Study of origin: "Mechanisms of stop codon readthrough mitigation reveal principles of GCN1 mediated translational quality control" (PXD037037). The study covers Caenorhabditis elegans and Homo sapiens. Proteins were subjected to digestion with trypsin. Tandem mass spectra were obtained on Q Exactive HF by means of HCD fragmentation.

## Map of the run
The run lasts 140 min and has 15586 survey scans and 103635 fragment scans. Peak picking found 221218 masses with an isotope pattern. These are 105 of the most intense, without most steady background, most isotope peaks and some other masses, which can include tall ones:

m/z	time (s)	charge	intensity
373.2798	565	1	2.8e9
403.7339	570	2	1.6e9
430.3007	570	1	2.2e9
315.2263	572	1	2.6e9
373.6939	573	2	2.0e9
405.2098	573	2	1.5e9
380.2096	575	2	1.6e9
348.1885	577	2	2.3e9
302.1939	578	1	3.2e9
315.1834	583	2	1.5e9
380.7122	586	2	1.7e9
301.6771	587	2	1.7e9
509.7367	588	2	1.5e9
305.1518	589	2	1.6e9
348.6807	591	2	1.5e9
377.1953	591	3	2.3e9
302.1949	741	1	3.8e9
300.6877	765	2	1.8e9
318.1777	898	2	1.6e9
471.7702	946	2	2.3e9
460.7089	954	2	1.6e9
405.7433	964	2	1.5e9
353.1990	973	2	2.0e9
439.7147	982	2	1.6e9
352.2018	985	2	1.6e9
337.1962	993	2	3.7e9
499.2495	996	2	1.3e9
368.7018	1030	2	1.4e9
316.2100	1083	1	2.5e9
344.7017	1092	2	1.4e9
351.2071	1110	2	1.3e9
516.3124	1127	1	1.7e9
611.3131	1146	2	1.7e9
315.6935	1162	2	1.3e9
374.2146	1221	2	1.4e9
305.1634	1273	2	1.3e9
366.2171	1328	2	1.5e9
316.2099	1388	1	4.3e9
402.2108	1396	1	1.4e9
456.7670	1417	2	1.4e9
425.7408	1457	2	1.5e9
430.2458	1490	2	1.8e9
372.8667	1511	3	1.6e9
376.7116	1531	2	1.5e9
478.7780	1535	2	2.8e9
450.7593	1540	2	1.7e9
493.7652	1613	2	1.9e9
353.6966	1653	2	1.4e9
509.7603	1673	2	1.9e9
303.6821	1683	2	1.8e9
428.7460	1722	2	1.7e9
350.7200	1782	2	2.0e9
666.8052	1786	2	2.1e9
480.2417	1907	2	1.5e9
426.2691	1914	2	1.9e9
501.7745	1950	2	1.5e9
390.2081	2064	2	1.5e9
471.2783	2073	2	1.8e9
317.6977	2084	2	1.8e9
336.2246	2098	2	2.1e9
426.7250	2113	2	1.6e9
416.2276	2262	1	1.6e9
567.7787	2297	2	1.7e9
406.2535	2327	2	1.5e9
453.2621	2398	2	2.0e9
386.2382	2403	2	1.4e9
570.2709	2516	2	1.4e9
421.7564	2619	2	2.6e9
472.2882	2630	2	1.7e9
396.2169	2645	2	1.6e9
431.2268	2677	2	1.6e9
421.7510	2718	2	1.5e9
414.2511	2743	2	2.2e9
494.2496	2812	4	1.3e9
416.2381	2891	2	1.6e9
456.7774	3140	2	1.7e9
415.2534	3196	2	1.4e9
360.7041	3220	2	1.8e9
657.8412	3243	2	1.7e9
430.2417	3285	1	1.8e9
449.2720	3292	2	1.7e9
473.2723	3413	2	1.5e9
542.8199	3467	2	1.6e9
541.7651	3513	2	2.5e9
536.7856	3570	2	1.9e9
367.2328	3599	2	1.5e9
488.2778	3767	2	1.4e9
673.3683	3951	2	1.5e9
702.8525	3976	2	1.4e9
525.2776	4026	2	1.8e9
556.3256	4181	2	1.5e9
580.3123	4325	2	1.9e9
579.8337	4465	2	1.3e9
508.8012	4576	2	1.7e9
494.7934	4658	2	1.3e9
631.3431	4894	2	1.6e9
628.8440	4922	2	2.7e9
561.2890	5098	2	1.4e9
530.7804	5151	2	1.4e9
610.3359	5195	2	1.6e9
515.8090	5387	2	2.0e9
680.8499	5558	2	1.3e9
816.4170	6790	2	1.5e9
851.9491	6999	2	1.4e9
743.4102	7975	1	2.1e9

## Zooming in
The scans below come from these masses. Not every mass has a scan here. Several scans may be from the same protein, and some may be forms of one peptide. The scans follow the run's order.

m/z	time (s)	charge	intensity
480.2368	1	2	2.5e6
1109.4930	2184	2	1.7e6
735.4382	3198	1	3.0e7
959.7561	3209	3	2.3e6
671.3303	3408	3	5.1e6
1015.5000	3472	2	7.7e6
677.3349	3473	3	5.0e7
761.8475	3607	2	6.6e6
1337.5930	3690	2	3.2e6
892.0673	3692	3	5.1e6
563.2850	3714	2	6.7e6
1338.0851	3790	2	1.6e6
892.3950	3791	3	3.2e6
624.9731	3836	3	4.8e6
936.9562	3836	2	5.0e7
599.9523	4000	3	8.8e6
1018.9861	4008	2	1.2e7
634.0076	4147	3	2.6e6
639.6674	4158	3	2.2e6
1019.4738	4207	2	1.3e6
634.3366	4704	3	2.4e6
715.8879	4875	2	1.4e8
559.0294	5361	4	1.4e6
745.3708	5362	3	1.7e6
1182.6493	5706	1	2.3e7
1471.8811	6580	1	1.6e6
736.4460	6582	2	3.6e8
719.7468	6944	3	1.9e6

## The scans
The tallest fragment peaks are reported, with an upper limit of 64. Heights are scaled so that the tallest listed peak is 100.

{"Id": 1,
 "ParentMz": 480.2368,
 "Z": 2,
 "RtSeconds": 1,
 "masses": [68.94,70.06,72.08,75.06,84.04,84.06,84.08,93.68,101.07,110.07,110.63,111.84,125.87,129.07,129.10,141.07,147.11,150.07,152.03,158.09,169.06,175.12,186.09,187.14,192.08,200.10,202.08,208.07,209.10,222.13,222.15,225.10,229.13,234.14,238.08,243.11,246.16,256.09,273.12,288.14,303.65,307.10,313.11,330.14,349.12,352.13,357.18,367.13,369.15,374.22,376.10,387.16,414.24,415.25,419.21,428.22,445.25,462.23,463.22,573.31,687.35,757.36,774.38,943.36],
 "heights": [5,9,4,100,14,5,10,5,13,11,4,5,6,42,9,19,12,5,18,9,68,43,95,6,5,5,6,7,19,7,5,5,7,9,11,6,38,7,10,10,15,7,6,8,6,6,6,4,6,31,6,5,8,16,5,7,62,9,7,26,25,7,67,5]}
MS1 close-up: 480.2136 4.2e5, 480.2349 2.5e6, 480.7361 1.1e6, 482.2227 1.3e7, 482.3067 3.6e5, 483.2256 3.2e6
Peptide: GQSNQAQAR
Estimated confidence: confident, 99%
Competing matches: n/a
Source protein: Insulin-like growth factor 2 mRNA-binding protein 1 (IGF2BP1, Q9NZI8, Homo sapiens)
Peak identities: b2 (186.09) | b2-NH3 (169.06) | y7 (774.38) | y4 (445.25) | y1 (175.12) | y2 (246.16) | y3 (374.22) | y5 (573.31) | y6 (687.35) | Imm-Q-NH3 (84.04) | Imm-Q (101.07) | b3 (273.12) | a2 (158.09) | internal QSN (330.14) | b3-NH3 (256.09) | y7-NH3 (757.36) | y4-NH3 (428.22) | y2-NH3 (229.13) | y3-NH3 (357.18) | internal SN (202.08) | b4-H2O (369.15) | internal NQ (243.11) | internal QA (200.10) | b4 (387.16)

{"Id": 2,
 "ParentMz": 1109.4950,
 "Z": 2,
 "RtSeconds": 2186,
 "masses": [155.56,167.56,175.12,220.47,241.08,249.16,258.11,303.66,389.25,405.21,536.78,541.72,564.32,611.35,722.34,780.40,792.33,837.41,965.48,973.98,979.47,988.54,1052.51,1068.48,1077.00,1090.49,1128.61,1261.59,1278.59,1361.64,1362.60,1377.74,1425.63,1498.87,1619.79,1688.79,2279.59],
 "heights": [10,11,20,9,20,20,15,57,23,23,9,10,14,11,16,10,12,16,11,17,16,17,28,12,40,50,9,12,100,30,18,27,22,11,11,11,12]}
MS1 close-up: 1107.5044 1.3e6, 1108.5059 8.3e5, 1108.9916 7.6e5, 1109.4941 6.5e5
Peptide: IYQEEEM[+15.9949]PESGAGSEFNRK as its M+1 isotope
Estimated confidence: fairly confident, 90%
Competing matches: n/a
Source protein: General transcription factor IIF subunit 1 (GTF2F1, P35269, Homo sapiens)
Peak identities: y12 (1278.59) | y10 (1052.51) | b3 (405.21) | y13 (1425.63) | a2 (249.16) | y7 (837.41) | y4 (564.32) | b6 (792.33) | y9 (965.48)

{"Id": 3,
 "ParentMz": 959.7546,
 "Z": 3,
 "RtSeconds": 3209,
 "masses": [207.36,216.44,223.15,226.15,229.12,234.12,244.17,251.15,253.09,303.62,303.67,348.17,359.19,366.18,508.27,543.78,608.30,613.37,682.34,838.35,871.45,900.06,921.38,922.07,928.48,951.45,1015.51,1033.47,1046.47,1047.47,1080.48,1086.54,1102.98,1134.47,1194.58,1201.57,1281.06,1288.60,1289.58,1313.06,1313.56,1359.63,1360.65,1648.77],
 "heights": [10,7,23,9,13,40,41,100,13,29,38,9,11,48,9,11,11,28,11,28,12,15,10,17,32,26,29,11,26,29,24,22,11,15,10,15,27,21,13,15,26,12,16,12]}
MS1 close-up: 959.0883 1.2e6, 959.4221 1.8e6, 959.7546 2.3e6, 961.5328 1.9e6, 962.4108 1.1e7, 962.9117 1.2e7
Peptide: IHDLEDDLEM[+15.9949]SSDASDASGEEGGRVPK as its M+2 isotope
Estimated confidence: confident, 99%
Competing matches: n/a
Source protein: General transcription factor IIF subunit 1 (GTF2F1, P35269, Homo sapiens)
Peak identities: b2 (251.15) | b3 (366.18) | y2 (244.17) | y9 (928.48) | y10 (1015.51) | y6 (613.37) | b7 (838.35) | y25-CH4SO²⁺ (1281.06) | y25²⁺ isotope (1313.56) | b8 (951.45) | b9 (1080.48) | a2 (223.15) | y11 (1086.54) | y13 (1288.60) | y14 isotope (1360.65) | y12 (1201.57) | y22²⁺ (1134.47) | y25²⁺ (1313.06) | internal HD (253.09) | internal DL (229.12) | y8 (871.45) | y14 (1359.63) | y17 (1648.77) | y11²⁺ (543.78) | b5 (608.30) | y26³⁺ (921.38) | b3-H2O (348.17) | y2-H2O (226.15) | y10²⁺ (508.27)

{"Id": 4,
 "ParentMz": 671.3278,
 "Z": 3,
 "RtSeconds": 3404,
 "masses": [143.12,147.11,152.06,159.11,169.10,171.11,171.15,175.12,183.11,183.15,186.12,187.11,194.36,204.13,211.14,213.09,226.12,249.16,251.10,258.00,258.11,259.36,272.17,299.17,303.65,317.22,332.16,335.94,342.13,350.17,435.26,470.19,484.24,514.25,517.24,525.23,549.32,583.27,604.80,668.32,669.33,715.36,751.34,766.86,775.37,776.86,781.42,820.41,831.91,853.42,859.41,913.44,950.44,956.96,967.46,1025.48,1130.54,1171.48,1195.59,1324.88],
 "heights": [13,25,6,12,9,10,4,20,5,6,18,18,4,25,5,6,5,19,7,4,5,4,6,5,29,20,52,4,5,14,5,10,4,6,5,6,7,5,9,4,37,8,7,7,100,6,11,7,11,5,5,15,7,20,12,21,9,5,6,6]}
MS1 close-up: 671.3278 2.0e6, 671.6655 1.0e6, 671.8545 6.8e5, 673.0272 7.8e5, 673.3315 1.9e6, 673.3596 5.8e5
Peptide: VSYIPDEQIAQGPEN[-17.0265]GRR
Estimated confidence: doubtful, 35%
Competing matches: n/a
Source protein: Insulin-like growth factor 2 mRNA-binding protein 1 (IGF2BP1, Q9NZI8, Homo sapiens), if the peptide is right
Peak identities: y14²⁺ (775.37) | b3-H2O (332.16) | y12²⁺ (669.33) | y1 (175.12) | y17²⁺ (956.96) | b2 (187.11) | y16²⁺ (913.44) | b3 (350.17) | a2 (159.11) | y9 (967.46) | y15²⁺ (831.91) | internal PDEQ (470.19) | b2-H2O (169.10) | y11²⁺ (604.80) | y14-NH3²⁺ (766.86) | y9-NH3 (950.44) | y7-NH3 (751.34) | internal SY (251.10) | internal PD (213.09) | internal IP-CO (183.15) | internal PDEQI (583.27) | internal EQ (258.11) | internal PDE (342.13) | internal IP (211.14) | y9²⁺ (484.24)

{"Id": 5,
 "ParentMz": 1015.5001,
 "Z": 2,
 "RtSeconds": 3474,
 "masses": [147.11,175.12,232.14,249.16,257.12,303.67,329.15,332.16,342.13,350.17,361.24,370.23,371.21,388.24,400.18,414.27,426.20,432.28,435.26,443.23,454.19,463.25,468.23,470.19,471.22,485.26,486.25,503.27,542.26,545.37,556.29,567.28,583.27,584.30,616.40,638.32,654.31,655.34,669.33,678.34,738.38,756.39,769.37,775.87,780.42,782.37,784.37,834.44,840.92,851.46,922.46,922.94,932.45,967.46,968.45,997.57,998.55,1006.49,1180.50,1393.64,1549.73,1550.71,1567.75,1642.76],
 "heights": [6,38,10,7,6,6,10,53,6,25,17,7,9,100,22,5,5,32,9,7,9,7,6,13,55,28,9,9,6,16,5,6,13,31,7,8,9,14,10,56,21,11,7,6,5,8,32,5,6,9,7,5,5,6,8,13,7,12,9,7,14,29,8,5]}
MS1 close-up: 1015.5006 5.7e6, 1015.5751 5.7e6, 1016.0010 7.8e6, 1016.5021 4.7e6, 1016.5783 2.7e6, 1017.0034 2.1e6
Peptide: VSYIPDEQIAQGPEN[+0.9840]GRR
Estimated confidence: fairly confident, 90%
Competing matches: n/a
Source protein: Insulin-like growth factor 2 mRNA-binding protein 1 (IGF2BP1, Q9NZI8, Homo sapiens)
Peak identities: y3 (388.24) | y12²⁺ (678.34) | b3-H2O (332.16) | y1 (175.12) | y14²⁺ (784.37) | y14-NH3 (1550.71) | y4-H2O (485.26) | b3 (350.17) | y14-H2O (1549.73) | internal PDEQI (583.27) | internal PDEQ (470.19) | p-H2O²⁺ (1006.49) | y12-H2O²⁺ (669.33) | y4 (503.27) | internal PDEQIA (654.31) | y3-NH3 (371.21) | a4 (435.26) | y9-NH3 (968.45) | y14 (1567.75) | y7-NH3 (769.37) | y16²⁺ (922.46) | b4 (463.25) | internal PDE (342.13) | y15²⁺ (840.92) | internal AQG (257.12) | y14-NH3²⁺ (775.87) | y9-H2O (967.46) | b15 (1642.76)

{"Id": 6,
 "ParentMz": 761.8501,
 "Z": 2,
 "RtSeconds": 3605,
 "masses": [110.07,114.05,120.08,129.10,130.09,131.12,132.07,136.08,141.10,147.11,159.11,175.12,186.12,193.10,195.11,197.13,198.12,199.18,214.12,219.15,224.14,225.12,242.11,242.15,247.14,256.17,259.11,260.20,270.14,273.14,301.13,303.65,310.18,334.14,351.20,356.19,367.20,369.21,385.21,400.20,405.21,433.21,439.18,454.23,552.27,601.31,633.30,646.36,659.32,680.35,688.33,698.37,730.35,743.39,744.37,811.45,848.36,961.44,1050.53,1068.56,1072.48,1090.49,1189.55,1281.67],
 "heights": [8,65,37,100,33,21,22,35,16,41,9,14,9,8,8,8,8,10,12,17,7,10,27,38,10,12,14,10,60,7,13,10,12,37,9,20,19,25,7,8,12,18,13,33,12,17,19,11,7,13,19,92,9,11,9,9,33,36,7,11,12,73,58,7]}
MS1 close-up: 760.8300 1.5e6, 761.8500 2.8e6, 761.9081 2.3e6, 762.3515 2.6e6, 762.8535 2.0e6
Peptide: M[+15.9949]K[+58.0055]VELC[+57.0215]SFSGYK
Estimated confidence: leaning, 75%
Competing matches: n/a
Source protein: Large ribosomal subunit protein eL24 (RPL24, P83731, Homo sapiens), if the peptide is right
Peak identities: y1-H2O (129.10) | y9 (1090.49) | b2-CH4SO (270.14) | y10 (1189.55) | y1 (147.11) | b2 (334.14) | Imm-F (120.08) | y8 (961.44) | Imm-Y (136.08) | y4 (454.23) | y1-NH3 (130.09) | y7 (848.36) | b3-CH4SO (369.21) | y6 (688.33) | y3 (367.20) | b3 (433.21) | y9-H2O (1072.48) | y2 (310.18) | a3 (405.21)

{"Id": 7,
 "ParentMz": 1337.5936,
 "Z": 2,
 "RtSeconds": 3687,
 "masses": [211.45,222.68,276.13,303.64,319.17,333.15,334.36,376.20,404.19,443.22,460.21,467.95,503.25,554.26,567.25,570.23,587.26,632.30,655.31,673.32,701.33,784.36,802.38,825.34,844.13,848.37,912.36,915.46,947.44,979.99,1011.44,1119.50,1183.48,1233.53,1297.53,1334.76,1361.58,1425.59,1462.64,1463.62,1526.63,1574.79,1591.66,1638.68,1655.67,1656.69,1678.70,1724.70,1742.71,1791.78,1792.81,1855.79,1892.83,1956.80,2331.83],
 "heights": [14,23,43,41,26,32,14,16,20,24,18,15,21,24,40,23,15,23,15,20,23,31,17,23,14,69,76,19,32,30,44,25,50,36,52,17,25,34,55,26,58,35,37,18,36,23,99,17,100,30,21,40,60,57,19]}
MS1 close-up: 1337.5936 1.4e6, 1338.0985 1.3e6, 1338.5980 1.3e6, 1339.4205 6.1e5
Peptide: FQGASNLTLSETQNGDVSEETM[+15.9949]GSR
Estimated confidence: confident, 99%
Competing matches: n/a
Source protein: ATP-dependent RNA helicase DDX18 (DDX18, Q9NVP1, Homo sapiens)
Peak identities: y16 (1742.71) | y16-CH4SO (1678.70) | y8 (912.36) | y8-CH4SO (848.37) | y18-CH4SO (1892.83) | y14 (1526.63) | y14-CH4SO (1462.64) | y12 (1297.53) | y11 (1183.48) | y9 (1011.44) | b2 (276.13) | y17 (1855.79) | y5 (567.25) | y12-CH4SO (1233.53) | y15 (1655.67) | y13 (1425.59) | y9-CH4SO (947.44) | b3 (333.15) | y3 (319.17) | y13-CH4SO (1361.58) | y6-CH4SO (632.30) | b7-NH3 (701.33) | y7 (825.34) | y5-CH4SO (503.25) | b4 (404.19) | b9-NH3 (915.46) | y16-H2O (1724.70) | b8-NH3 (802.38) | a4 (376.20) | b6-H2O (587.26)

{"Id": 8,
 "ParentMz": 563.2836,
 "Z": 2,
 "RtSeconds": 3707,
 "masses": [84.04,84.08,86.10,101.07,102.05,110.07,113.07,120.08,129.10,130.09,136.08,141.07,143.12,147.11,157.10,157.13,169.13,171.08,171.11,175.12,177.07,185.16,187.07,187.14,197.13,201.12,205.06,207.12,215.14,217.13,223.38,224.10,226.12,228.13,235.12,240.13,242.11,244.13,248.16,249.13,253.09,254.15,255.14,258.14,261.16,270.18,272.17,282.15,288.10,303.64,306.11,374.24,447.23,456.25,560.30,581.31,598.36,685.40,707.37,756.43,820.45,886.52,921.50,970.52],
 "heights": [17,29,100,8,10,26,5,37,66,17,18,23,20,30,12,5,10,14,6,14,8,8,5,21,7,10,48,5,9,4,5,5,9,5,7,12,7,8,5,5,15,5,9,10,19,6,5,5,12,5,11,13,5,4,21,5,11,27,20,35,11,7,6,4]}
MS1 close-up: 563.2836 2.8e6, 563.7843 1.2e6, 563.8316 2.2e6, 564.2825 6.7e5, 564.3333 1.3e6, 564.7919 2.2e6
Peptide: M[+15.9949]GTLFGELNK
Estimated confidence: confident, 99%
Competing matches: n/a
Source protein: Uncharacterized protein FAM241A (FAM241A, Q8N8J7, Homo sapiens)
Peak identities: Imm-L/I (86.10) | y1-H2O (129.10) | b2 (205.06) | Imm-F (120.08) | y1 (147.11) | Imm-K-NH3 (84.08) | b2-CH4SO (141.07) | y5 (560.30) | y6 (707.37) | y2 (261.16) | Imm-E-H2O (84.04) | y1-NH3 (130.09) | y3 (374.24) | b3-H2O (288.10) | y7 (820.45) | b3 (306.11) | Imm-E (102.05) | a2 (177.07) | y2-NH3 (244.13) | b3-CH4SO (242.11) | y8 (921.50)

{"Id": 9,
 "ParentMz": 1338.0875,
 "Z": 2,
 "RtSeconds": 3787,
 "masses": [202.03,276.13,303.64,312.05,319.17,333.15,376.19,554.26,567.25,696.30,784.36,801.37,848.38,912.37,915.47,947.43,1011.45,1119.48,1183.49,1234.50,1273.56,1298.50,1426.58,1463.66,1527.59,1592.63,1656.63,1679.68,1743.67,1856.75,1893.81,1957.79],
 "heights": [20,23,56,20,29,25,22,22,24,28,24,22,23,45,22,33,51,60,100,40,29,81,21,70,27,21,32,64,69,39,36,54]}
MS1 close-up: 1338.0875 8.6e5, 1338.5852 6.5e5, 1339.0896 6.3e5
Relative to scan 7, the neutral mass is about 0.99 Da heavier. Shared peaks include scan 7's b2, b3, y3, y5, y8, y9 and y11. Shifted by that mass: scan 7's y12 to 1298.50, y13 to 1426.58, y14 to 1527.59, y15 to 1656.63, y16 to 1743.67.
Peptide: FQGASNLTLSETQN[+0.9840]GDVSEETM[+15.9949]GSR
Estimated confidence: confident, 99%
Competing matches: n/a
Source protein: ATP-dependent RNA helicase DDX18 (DDX18, Q9NVP1, Homo sapiens)
Peak identities: y11 (1183.49) | y12 (1298.50) | y16 (1743.67) | y16-CH4SO (1679.68) | y11-CH4SO (1119.48) | y18 (1957.79) | y9 (1011.45) | y8 (912.37) | y17 (1856.75) | y18-CH4SO (1893.81) | y9-CH4SO (947.43) | y15 (1656.63) | y3 (319.17) | y6 (696.30) | y14 (1527.59) | b3 (333.15) | y5 (567.25) | b2 (276.13) | b9-NH3 (915.47) | b8-H2O (801.37) | y13 (1426.58)

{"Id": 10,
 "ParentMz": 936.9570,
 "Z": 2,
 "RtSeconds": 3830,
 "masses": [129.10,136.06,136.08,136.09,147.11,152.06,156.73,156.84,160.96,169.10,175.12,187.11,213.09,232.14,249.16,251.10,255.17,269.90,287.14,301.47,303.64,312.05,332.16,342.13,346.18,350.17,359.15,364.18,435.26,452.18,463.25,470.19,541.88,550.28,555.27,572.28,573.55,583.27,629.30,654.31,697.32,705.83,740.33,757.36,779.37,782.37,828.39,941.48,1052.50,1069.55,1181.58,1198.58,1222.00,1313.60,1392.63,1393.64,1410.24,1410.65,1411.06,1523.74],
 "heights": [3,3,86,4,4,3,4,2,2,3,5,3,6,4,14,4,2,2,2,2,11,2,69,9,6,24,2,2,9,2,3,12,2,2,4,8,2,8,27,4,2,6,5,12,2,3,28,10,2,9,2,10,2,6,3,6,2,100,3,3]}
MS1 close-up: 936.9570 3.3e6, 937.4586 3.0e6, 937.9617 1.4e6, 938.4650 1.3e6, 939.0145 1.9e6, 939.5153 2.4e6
Compared with scan 5, the neutral mass is about 157.09 Da lighter. Recurring here: that scan's b3, b4 and y1. Shifted by that mass, divided by the ion's charge: that scan's y4 to 346.18 (y3 here), y14 to 1410.65 (y13 here), y14²⁺ to 705.83 (y13²⁺ here).
Peptide: VSYIPDEQIAQGPENGR
Estimated confidence: confident, 99%
Competing matches: n/a
Source protein: Insulin-like growth factor 2 mRNA-binding protein 1 (IGF2BP1, Q9NZI8, Homo sapiens)
Peak identities: y13 (1410.65) | Imm-Y (136.08) | b3-H2O (332.16) | y8 (828.39) | y6 (629.30) | b3 (350.17) | y7 (757.36) | internal PDEQ (470.19) | y11 (1198.58) | y9 (941.48) | y10 (1069.55) | internal PDE (342.13) | a4 (435.26) | internal PDEQI (583.27) | y5 (572.28) | internal PD (213.09) | y13-NH3 (1393.64) | y13²⁺ (705.83) | y12 (1313.60) | y3 (346.18) | y1 (175.12) | y7-NH3 (740.33) | y2 (232.14) | internal SY (251.10) | internal PDEQIA (654.31) | b2 (187.11) | y14 (1523.74) | b2-H2O (169.10) | b4 (463.25) | y13-NH3²⁺ (697.32) | y10-NH3 (1052.50) | internal SYI (364.18)

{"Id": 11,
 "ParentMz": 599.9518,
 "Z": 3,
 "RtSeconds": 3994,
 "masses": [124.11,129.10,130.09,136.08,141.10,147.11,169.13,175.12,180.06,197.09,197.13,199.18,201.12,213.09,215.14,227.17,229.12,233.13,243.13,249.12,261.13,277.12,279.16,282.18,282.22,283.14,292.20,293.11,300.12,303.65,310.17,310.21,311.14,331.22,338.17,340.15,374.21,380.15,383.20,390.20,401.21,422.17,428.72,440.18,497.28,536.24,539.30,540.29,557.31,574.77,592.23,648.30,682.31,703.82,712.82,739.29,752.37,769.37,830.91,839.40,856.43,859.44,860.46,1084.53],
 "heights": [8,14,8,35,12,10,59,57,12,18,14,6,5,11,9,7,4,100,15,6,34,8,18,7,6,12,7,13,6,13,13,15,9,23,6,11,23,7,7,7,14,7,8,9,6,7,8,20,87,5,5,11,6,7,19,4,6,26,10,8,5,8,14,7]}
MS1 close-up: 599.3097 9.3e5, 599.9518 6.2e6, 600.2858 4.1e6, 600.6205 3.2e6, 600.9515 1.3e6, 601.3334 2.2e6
Peptide: M[+15.9949]LIEFYESPDPERR
Estimated confidence: confident, 99%
Competing matches: n/a
Source protein: 1-acyl-sn-glycerol-3-phosphate acyltransferase epsilon (AGPAT5, Q9NUQ2, Homo sapiens)
Peak identities: a2 (233.13) | y4 (557.31) | y1 (175.12) | Imm-Y (136.08) | b2 (261.13) | y12²⁺ (769.37) | y2 (331.22) | b3 (374.21) | y4-NH3 (540.29) | y11²⁺ (712.82) | y4²⁺ (279.16) | b3-CH4SO (310.21) | internal IE (243.13) | b2-CH4SO (197.13) | internal YE (293.11) | internal FY-CO (283.14) | y10²⁺ (648.30) | internal PD (213.09) | internal FY (311.14) | internal EFY (440.18) | internal IE-CO (215.14) | internal EF (277.12) | y7²⁺ (428.72) | y7-NH3 (839.40) | y4-H2O (539.30) | internal IEF (390.20) | internal EFY-H2O (422.17) | internal YES (380.15) | internal PER (383.20) | y11-H2O²⁺ (703.82) | internal LI (227.17) | internal SPD (300.12) | y6-NH3 (752.37) | internal EF-CO (249.12) | internal LI-CO (199.18) | y7 (856.43) | y9²⁺ (574.77)

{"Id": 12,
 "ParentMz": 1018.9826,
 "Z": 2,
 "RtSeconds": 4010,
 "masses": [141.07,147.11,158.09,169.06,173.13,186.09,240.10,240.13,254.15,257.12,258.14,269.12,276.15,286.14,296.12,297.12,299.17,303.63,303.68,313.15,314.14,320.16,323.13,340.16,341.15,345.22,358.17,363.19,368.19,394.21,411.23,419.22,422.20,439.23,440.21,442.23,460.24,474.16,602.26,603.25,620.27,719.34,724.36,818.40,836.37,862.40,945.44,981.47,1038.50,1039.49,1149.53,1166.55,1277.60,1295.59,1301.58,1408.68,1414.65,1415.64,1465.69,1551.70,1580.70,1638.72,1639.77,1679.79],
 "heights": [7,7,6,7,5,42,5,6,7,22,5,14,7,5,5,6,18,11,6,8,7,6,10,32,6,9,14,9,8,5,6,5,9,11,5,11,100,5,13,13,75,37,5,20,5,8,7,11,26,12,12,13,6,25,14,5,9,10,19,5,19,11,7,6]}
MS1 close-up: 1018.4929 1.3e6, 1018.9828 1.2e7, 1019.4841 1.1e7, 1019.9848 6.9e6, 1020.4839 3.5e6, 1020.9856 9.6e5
Peptide: ANATVDGLEQGYVVC[+57.0215]PSEK
Estimated confidence: confident, 99%
Competing matches: n/a
Source protein: ATP-dependent RNA helicase DDX18 (DDX18, Q9NVP1, Homo sapiens)
Peak identities: y4 (460.24) | y5 (620.27) | b2 (186.09) | y6 (719.34) | b4-H2O (340.16) | y9 (1038.50) | y11 (1295.59) | b3 (257.12) | y7 (818.40) | y13 (1465.69) | b4 (358.17) | y5-H2O (602.26) | y10 (1166.55) | y5-NH3 (603.25) | y10-NH3 (1149.53) | b5-H2O (439.23) | y4-H2O (442.23) | y8 (981.47) | y3 (363.19) | y2 (276.15) | b2-NH3 (169.06) | internal PSE (314.14) | y1 (147.11) | a2 (158.09) | y15 (1679.79) | internal GYV (320.16) | internal PSE-H2O (296.12) | b8-H2O (724.36) | y12 (1408.68) | b3-NH3 (240.10) | b5-NH3 (440.21) | y2-H2O (258.14) | internal C[+57.0215]PSE (474.16)

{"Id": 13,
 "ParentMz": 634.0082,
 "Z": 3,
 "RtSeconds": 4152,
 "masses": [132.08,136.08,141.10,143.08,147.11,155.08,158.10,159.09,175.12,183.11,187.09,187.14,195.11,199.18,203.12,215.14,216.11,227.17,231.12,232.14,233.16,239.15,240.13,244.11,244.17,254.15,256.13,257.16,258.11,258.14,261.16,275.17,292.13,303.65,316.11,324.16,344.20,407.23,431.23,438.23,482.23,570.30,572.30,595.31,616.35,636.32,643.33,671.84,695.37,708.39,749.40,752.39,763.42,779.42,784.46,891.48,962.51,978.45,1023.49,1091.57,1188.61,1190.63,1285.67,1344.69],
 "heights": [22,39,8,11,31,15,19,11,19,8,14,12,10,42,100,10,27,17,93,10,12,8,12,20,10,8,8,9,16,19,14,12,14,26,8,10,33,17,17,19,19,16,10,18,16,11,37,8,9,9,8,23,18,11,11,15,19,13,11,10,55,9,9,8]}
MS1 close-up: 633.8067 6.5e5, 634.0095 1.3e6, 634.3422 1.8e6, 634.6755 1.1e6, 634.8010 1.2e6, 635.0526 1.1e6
Peptide: MVIITGPPEAQFK[+57.0215]AQGR
Estimated confidence: fairly confident, 90%
Competing matches: n/a
Source protein: Insulin-like growth factor 2 mRNA-binding protein 1 (IGF2BP1, Q9NZI8, Homo sapiens) (or a close relative)
Peak identities: a2 (203.12) | b2 (231.12) | y10 (1188.61) | y11²⁺ (643.33) | b3 (344.20) | y1 (175.12) | y8 (962.51) | y6 (763.42) | y4 (431.23) | y5 (616.35) | y7 (891.48) | y9 (1091.57) | internal PPE (324.16) | y2 (232.14) | y11 (1285.67) | internal TGP (256.13) | y12²⁺ (671.84)

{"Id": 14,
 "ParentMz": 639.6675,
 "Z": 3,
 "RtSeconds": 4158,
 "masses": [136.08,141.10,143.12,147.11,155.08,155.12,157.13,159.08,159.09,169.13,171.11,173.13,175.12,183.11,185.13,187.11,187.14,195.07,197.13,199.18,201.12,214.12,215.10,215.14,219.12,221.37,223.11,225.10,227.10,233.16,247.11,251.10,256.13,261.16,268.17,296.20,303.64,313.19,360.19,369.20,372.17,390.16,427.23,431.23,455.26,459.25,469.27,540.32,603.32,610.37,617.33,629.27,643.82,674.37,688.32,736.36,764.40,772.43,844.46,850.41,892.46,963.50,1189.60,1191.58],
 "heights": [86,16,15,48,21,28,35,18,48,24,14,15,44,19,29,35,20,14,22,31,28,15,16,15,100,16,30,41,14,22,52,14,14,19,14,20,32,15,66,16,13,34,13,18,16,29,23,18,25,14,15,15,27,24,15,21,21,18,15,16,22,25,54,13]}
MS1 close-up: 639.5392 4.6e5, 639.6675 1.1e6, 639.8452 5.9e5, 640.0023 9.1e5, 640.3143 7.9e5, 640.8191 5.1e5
Peptide: M[+15.9949]VIITGPPEAQFK[+58.0055]AQGR
Estimated confidence: leaning, 70%
Competing matches: n/a
Source protein: Insulin-like growth factor 2 mRNA-binding protein 1 (IGF2BP1, Q9NZI8, Homo sapiens) (or a close relative), if the peptide is right
Peak identities: a2 (219.12) | b3 (360.19) | y10 (1189.60) | b2 (247.11) | y1 (175.12) | y11²⁺ (643.82) | y8 (963.50) | y7 (892.46) | y6 (764.40) | b3-CH4SO (296.20) | b2-CH4SO (183.11) | y4 (431.23) | b4-H2O (455.26) | y5 (617.33) | internal TGP (256.13)

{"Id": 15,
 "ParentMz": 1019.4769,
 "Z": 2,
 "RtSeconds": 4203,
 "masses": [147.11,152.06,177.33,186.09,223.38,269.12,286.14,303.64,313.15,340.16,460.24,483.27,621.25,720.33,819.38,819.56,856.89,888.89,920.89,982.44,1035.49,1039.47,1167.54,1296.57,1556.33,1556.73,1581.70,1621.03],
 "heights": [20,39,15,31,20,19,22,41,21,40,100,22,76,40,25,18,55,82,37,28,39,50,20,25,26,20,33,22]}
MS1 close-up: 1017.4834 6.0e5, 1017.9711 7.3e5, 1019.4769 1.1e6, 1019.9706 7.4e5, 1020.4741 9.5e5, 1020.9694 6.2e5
Peptide: no peptide assigned

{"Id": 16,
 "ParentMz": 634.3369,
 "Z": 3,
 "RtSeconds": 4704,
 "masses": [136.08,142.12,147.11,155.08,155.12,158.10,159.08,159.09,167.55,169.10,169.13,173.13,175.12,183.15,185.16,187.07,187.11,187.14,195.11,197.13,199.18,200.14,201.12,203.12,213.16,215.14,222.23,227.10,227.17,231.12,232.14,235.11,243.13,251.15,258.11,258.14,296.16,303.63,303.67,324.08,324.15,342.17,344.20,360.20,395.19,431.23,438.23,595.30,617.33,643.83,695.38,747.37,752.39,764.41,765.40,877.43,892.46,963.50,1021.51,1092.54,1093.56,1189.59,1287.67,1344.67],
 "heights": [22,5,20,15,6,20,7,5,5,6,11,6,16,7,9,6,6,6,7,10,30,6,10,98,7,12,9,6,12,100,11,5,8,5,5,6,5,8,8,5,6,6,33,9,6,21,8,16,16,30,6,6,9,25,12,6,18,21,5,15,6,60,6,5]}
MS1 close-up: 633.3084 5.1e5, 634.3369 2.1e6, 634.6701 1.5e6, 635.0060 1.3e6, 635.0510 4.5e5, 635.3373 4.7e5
Compared with scan 13, this peptide measures about 0.99 Da heavier. The peaks in common include scan 13's b2, b3, y1, y2 and y4. Shifted by that mass: that scan's y5 to 617.33, y6 to 764.41, y7 to 892.46, y8 to 963.50, y9 to 1092.54.
Peptide: MVIITGPPEAQFK[+58.0055]AQGR
Estimated confidence: leaning, 75%
Competing matches: n/a
Source protein: Insulin-like growth factor 2 mRNA-binding protein 1 (IGF2BP1, Q9NZI8, Homo sapiens) (or a close relative), if the peptide is right
Peak identities: b2 (231.12) | a2 (203.12) | y10 (1189.59) | b3 (344.20) | internal II-CO (199.18) | y11²⁺ (643.83) | y6 (764.41) | y8 (963.50) | y4 (431.23) | y7 (892.46) | y1 (175.12) | y5 (617.33) | y10²⁺ (595.30) | internal GP (155.08) | y9 (1092.54) | internal IT (215.14) | internal II (227.17) | y2 (232.14) | internal IT-H2O (197.13) | internal VI-CO (185.16) | y3 (360.20) | internal TG (159.08) | internal VI (213.16) | internal PP (195.11) | internal PE (227.10) | internal PPEA (395.19) | internal K[+58.0055]A (258.14) | internal IT-CO (187.14) | internal PPE (324.15)

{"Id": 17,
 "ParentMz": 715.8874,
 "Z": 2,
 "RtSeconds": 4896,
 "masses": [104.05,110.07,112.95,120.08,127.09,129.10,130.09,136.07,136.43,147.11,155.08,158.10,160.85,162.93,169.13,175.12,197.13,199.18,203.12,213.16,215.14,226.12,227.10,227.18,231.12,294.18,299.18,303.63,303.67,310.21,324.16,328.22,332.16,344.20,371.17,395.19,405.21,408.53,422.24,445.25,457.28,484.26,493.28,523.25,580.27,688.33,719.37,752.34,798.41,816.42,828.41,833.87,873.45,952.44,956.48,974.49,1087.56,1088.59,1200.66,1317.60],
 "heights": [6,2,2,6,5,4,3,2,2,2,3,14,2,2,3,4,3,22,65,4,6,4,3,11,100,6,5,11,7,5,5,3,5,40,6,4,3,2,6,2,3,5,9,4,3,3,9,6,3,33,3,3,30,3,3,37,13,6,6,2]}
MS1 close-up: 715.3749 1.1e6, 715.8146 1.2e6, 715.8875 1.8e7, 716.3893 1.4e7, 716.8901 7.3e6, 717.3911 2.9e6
Relative to scan 13, the neutral mass is about 469.24 Da lighter. Shared peaks include scan 13's b2 and b3. Shifted by that mass: that scan's y5 to 147.11 (y1 here), y6 to 294.18 (y2 here), y7 to 422.24 (y3 here), y8 to 493.28 (y4 here), y10 to 719.37 (y6 here).
Peptide: MVIITGPPEAQFK
Estimated confidence: confident, 99%
Competing matches: n/a
Source protein: Insulin-like growth factor 2 mRNA-binding protein 1 (IGF2BP1, Q9NZI8, Homo sapiens) (or a close relative)
Peak identities: b2 (231.12) | a2 (203.12) | b3 (344.20) | y9 (974.49) | y7 (816.42) | y8 (873.45) | internal II-CO (199.18) | internal II (227.18) | y4 (493.28) | y6 (719.37) | y3 (422.24) | Imm-M (104.05) | Imm-F (120.08) | y2 (294.18) | internal IT (215.14) | y11 (1200.66) | internal GP-CO (127.09) | internal IIT-H2O (310.21) | internal PPE (324.16) | internal PPEA (395.19) | y1-H2O (129.10) | internal VI (213.16) | internal PPEAQ (523.25) | y7-H2O (798.41) | internal IIT (328.22) | internal IT-H2O (197.13) | y1-NH3 (130.09) | y3-NH3 (405.21) | internal PE (227.10) | internal GP (155.08) | b4 (457.28) | y9-H2O (956.48) | y1 (147.11)

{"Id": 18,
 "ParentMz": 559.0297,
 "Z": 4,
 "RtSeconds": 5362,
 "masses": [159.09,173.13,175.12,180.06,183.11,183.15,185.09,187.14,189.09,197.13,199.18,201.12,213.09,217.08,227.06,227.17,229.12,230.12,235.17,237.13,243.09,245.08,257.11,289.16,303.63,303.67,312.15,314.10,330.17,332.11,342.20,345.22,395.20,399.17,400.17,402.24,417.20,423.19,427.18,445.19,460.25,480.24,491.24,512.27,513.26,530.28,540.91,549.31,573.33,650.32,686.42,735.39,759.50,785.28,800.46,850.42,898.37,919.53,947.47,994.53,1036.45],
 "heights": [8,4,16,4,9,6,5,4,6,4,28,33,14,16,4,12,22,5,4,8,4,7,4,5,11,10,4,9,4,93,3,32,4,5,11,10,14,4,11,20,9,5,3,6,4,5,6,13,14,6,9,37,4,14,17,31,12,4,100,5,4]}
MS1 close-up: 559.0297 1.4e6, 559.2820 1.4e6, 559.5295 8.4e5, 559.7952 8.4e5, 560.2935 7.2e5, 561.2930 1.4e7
Peptide: VHNGM[+15.9949]DDLILDGHNILDGLR
Estimated confidence: confident, 99%
Competing matches: n/a
Source protein: Golgi SNAP receptor complex member 2 (GOSR2, O14653, Homo sapiens)
Peak identities: y3 (345.22) | y7 (800.46) | y1 (175.12) | y5 (573.33) | b7 (785.28) | b8 (898.37) | y4 (460.25) | y6 (686.42) | b2 (237.13) | y9 (994.53)

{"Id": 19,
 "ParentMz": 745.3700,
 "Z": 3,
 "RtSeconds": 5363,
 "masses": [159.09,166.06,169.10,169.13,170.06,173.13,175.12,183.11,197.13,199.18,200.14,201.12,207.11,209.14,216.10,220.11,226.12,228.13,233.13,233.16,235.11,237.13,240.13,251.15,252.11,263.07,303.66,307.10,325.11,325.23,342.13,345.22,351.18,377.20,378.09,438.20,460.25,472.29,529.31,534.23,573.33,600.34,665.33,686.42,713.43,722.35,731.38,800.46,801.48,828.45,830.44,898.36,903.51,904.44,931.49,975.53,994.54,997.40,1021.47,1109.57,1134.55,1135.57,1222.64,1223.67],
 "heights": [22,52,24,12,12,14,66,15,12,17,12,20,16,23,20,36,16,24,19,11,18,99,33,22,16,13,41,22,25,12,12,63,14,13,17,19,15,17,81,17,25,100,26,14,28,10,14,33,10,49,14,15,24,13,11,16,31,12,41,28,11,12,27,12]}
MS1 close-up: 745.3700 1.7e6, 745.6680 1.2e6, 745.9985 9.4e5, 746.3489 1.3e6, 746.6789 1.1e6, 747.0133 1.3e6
Peptide: VHNGM[+15.9949]DDLILDGHNILDGLR as its M+1 isotope
Estimated confidence: confident, 99%
Competing matches: n/a
Source protein: Golgi SNAP receptor complex member 2 (GOSR2, O14653, Homo sapiens)
Peak identities: b2 (237.13) | y1 (175.12) | y3 (345.22) | b19-NH3²⁺ (1021.47) | y7 (800.46) | y9 (994.54) | y10 (1109.57) | y11 (1222.64) | y5 (573.33) | a2 (209.14) | internal M[+15.9949]DD (378.09) | y4 (460.25) | b3 (351.18) | y6 (686.42) | y16-H2O²⁺ (904.44)

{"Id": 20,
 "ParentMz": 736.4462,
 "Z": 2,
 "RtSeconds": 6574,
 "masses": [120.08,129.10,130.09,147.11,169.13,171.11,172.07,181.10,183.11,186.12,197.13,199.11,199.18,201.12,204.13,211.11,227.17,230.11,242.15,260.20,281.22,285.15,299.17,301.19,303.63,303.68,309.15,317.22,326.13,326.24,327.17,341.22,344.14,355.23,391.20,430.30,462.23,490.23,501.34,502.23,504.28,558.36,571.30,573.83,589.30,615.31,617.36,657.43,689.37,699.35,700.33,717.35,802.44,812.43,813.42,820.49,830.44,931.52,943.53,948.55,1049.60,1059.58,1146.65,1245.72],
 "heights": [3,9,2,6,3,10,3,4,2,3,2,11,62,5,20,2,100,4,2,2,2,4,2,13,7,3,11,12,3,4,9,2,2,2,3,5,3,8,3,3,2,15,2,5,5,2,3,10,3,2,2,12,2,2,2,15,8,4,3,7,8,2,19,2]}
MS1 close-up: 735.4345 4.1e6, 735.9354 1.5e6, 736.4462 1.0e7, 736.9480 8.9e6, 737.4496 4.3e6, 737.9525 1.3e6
Peptide: LLVPTQYVGAIIGK
Estimated confidence: confident, 99%
Competing matches: n/a
Source protein: Insulin-like growth factor 2 mRNA-binding protein 1 (IGF2BP1, Q9NZI8, Homo sapiens)
Peak identities: b2 (227.17) | a2 (199.18) | y2 (204.13) | y11 (1146.65) | y8 (820.49) | y6 (558.36) | y3 (317.22) | internal PT (199.11) | internal PTQ-H2O (309.15) | y7 (657.43) | internal IG (171.11) | internal PTQ (327.17) | y1-H2O (129.10) | internal PTQY (490.23) | y10 (1049.60) | y9 (948.55) | y1 (147.11) | internal PTQYV (589.30) | y4 (430.30) | y11²⁺ (573.83) | b3 (326.24) | internal PT-H2O (181.10) | internal TQ (230.11) | y9-NH3 (931.52) | internal VP-CO (169.13) | internal QYV (391.20) | y5 (501.34) | y2-H2O (186.12) | internal VP (197.13) | y1-NH3 (130.09) | internal GAII (355.23) | y12 (1245.72) | internal VGAI (341.22) | internal GAI (242.15)

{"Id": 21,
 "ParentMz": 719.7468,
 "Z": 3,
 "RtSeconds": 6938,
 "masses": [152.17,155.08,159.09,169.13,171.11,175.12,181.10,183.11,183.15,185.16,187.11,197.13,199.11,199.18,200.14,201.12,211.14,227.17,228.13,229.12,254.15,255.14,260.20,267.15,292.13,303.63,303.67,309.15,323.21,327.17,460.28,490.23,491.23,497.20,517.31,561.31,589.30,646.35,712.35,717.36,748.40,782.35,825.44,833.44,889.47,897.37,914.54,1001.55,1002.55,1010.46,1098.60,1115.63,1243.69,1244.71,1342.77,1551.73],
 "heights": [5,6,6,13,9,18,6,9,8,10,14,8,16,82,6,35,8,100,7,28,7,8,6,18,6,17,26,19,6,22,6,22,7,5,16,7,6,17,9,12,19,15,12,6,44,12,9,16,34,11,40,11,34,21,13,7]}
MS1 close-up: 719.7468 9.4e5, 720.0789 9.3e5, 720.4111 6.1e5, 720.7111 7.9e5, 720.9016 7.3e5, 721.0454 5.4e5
Peptide: LLVPTQYVGAIIGK[+58.0055]EGATIR
Estimated confidence: tentative, 40%
Competing matches: n/a
Source protein: Insulin-like growth factor 2 mRNA-binding protein 1 (IGF2BP1, Q9NZI8, Homo sapiens), if the peptide is right
Peak identities: b2 (227.17) | a2 (199.18) | y8 (889.47) | y10-NH3 (1098.60) | y12 (1243.69) | y9 (1002.55) | internal PTQY (490.23) | internal PTQ (327.17) | internal PTQ-H2O (309.15) | y1 (175.12) | y6 (646.35) | y5 (517.31) | internal PT (199.11) | internal VP-CO (169.13) | y13 (1342.77) | y10 (1115.63) | internal IG (171.11) | b8 (914.54) | internal VP (197.13) | internal VGA (228.13) | internal QY (292.13) | internal PTQYV (589.30) | internal PT-H2O (181.10)

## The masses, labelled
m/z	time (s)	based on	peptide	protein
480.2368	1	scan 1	GQSNQAQAR	IGF2BP1
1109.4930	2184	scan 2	IYQEEEM[+15.9949]PESGAGSEFNRK as its M+1 isotope	GTF2F1
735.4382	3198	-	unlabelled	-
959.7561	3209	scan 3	IHDLEDDLEM[+15.9949]SSDASDASGEEGGRVPK as its M+2 isotope	GTF2F1
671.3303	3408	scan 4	VSYIPDEQIAQGPEN[-17.0265]GRR (only a guess)	IGF2BP1, if the peptide is right
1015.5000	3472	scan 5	VSYIPDEQIAQGPEN[+0.9840]GRR	IGF2BP1
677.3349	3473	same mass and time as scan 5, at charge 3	VSYIPDEQIAQGPEN[+0.9840]GRR	IGF2BP1
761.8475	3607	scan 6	M[+15.9949]K[+58.0055]VELC[+57.0215]SFSGYK (uncertain)	RPL24, if the peptide is right
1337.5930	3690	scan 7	FQGASNLTLSETQNGDVSEETM[+15.9949]GSR	DDX18
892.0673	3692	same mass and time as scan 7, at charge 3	FQGASNLTLSETQNGDVSEETM[+15.9949]GSR	DDX18
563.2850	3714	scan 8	M[+15.9949]GTLFGELNK	FAM241A
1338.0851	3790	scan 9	FQGASNLTLSETQN[+0.9840]GDVSEETM[+15.9949]GSR	DDX18
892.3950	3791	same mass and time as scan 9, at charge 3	FQGASNLTLSETQN[+0.9840]GDVSEETM[+15.9949]GSR	DDX18
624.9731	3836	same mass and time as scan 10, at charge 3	VSYIPDEQIAQGPENGR	IGF2BP1
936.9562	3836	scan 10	VSYIPDEQIAQGPENGR	IGF2BP1
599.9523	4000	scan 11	M[+15.9949]LIEFYESPDPERR	AGPAT5
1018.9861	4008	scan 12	ANATVDGLEQGYVVC[+57.0215]PSEK	DDX18
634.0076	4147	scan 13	MVIITGPPEAQFK[+57.0215]AQGR	IGF2BP1 (or a close relative)
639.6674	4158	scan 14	M[+15.9949]VIITGPPEAQFK[+58.0055]AQGR (uncertain)	IGF2BP1 (or a close relative), if the peptide is right
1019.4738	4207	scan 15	unlabelled	-
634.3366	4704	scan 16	MVIITGPPEAQFK[+58.0055]AQGR (uncertain)	IGF2BP1 (or a close relative), if the peptide is right
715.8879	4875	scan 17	MVIITGPPEAQFK	IGF2BP1 (or a close relative)
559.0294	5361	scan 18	VHNGM[+15.9949]DDLILDGHNILDGLR	GOSR2
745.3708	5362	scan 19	VHNGM[+15.9949]DDLILDGHNILDGLR as its M+1 isotope	GOSR2
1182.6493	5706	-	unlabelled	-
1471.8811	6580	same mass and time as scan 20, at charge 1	LLVPTQYVGAIIGK	IGF2BP1
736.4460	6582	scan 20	LLVPTQYVGAIIGK	IGF2BP1
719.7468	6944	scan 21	LLVPTQYVGAIIGK[+58.0055]EGATIR (only a guess)	IGF2BP1, if the peptide is right

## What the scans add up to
- Scans 1, 5, 10, 13, 17 and 20: 6 peptides of Insulin-like growth factor 2 mRNA-binding protein 1 (IGF2BP1, Q9NZI8, Homo sapiens). These scans cover residues 151-168, 200-213, 453-469 and 567-575 of its 577 residues. 2 of the peptides could also come from a close relative. Scans 4, 14, 16 and 21 may belong here too.
- Scans 2 and 3: 2 peptides of General transcription factor IIF subunit 1 (GTF2F1, P35269, Homo sapiens). These scans cover residues 56-74 and 207-233 of its 517 residues.
- Scans 7, 9 and 12: 2 peptides of ATP-dependent RNA helicase DDX18 (DDX18, Q9NVP1, Homo sapiens). These scans cover residues 27-51 and 393-411 of its 670 residues.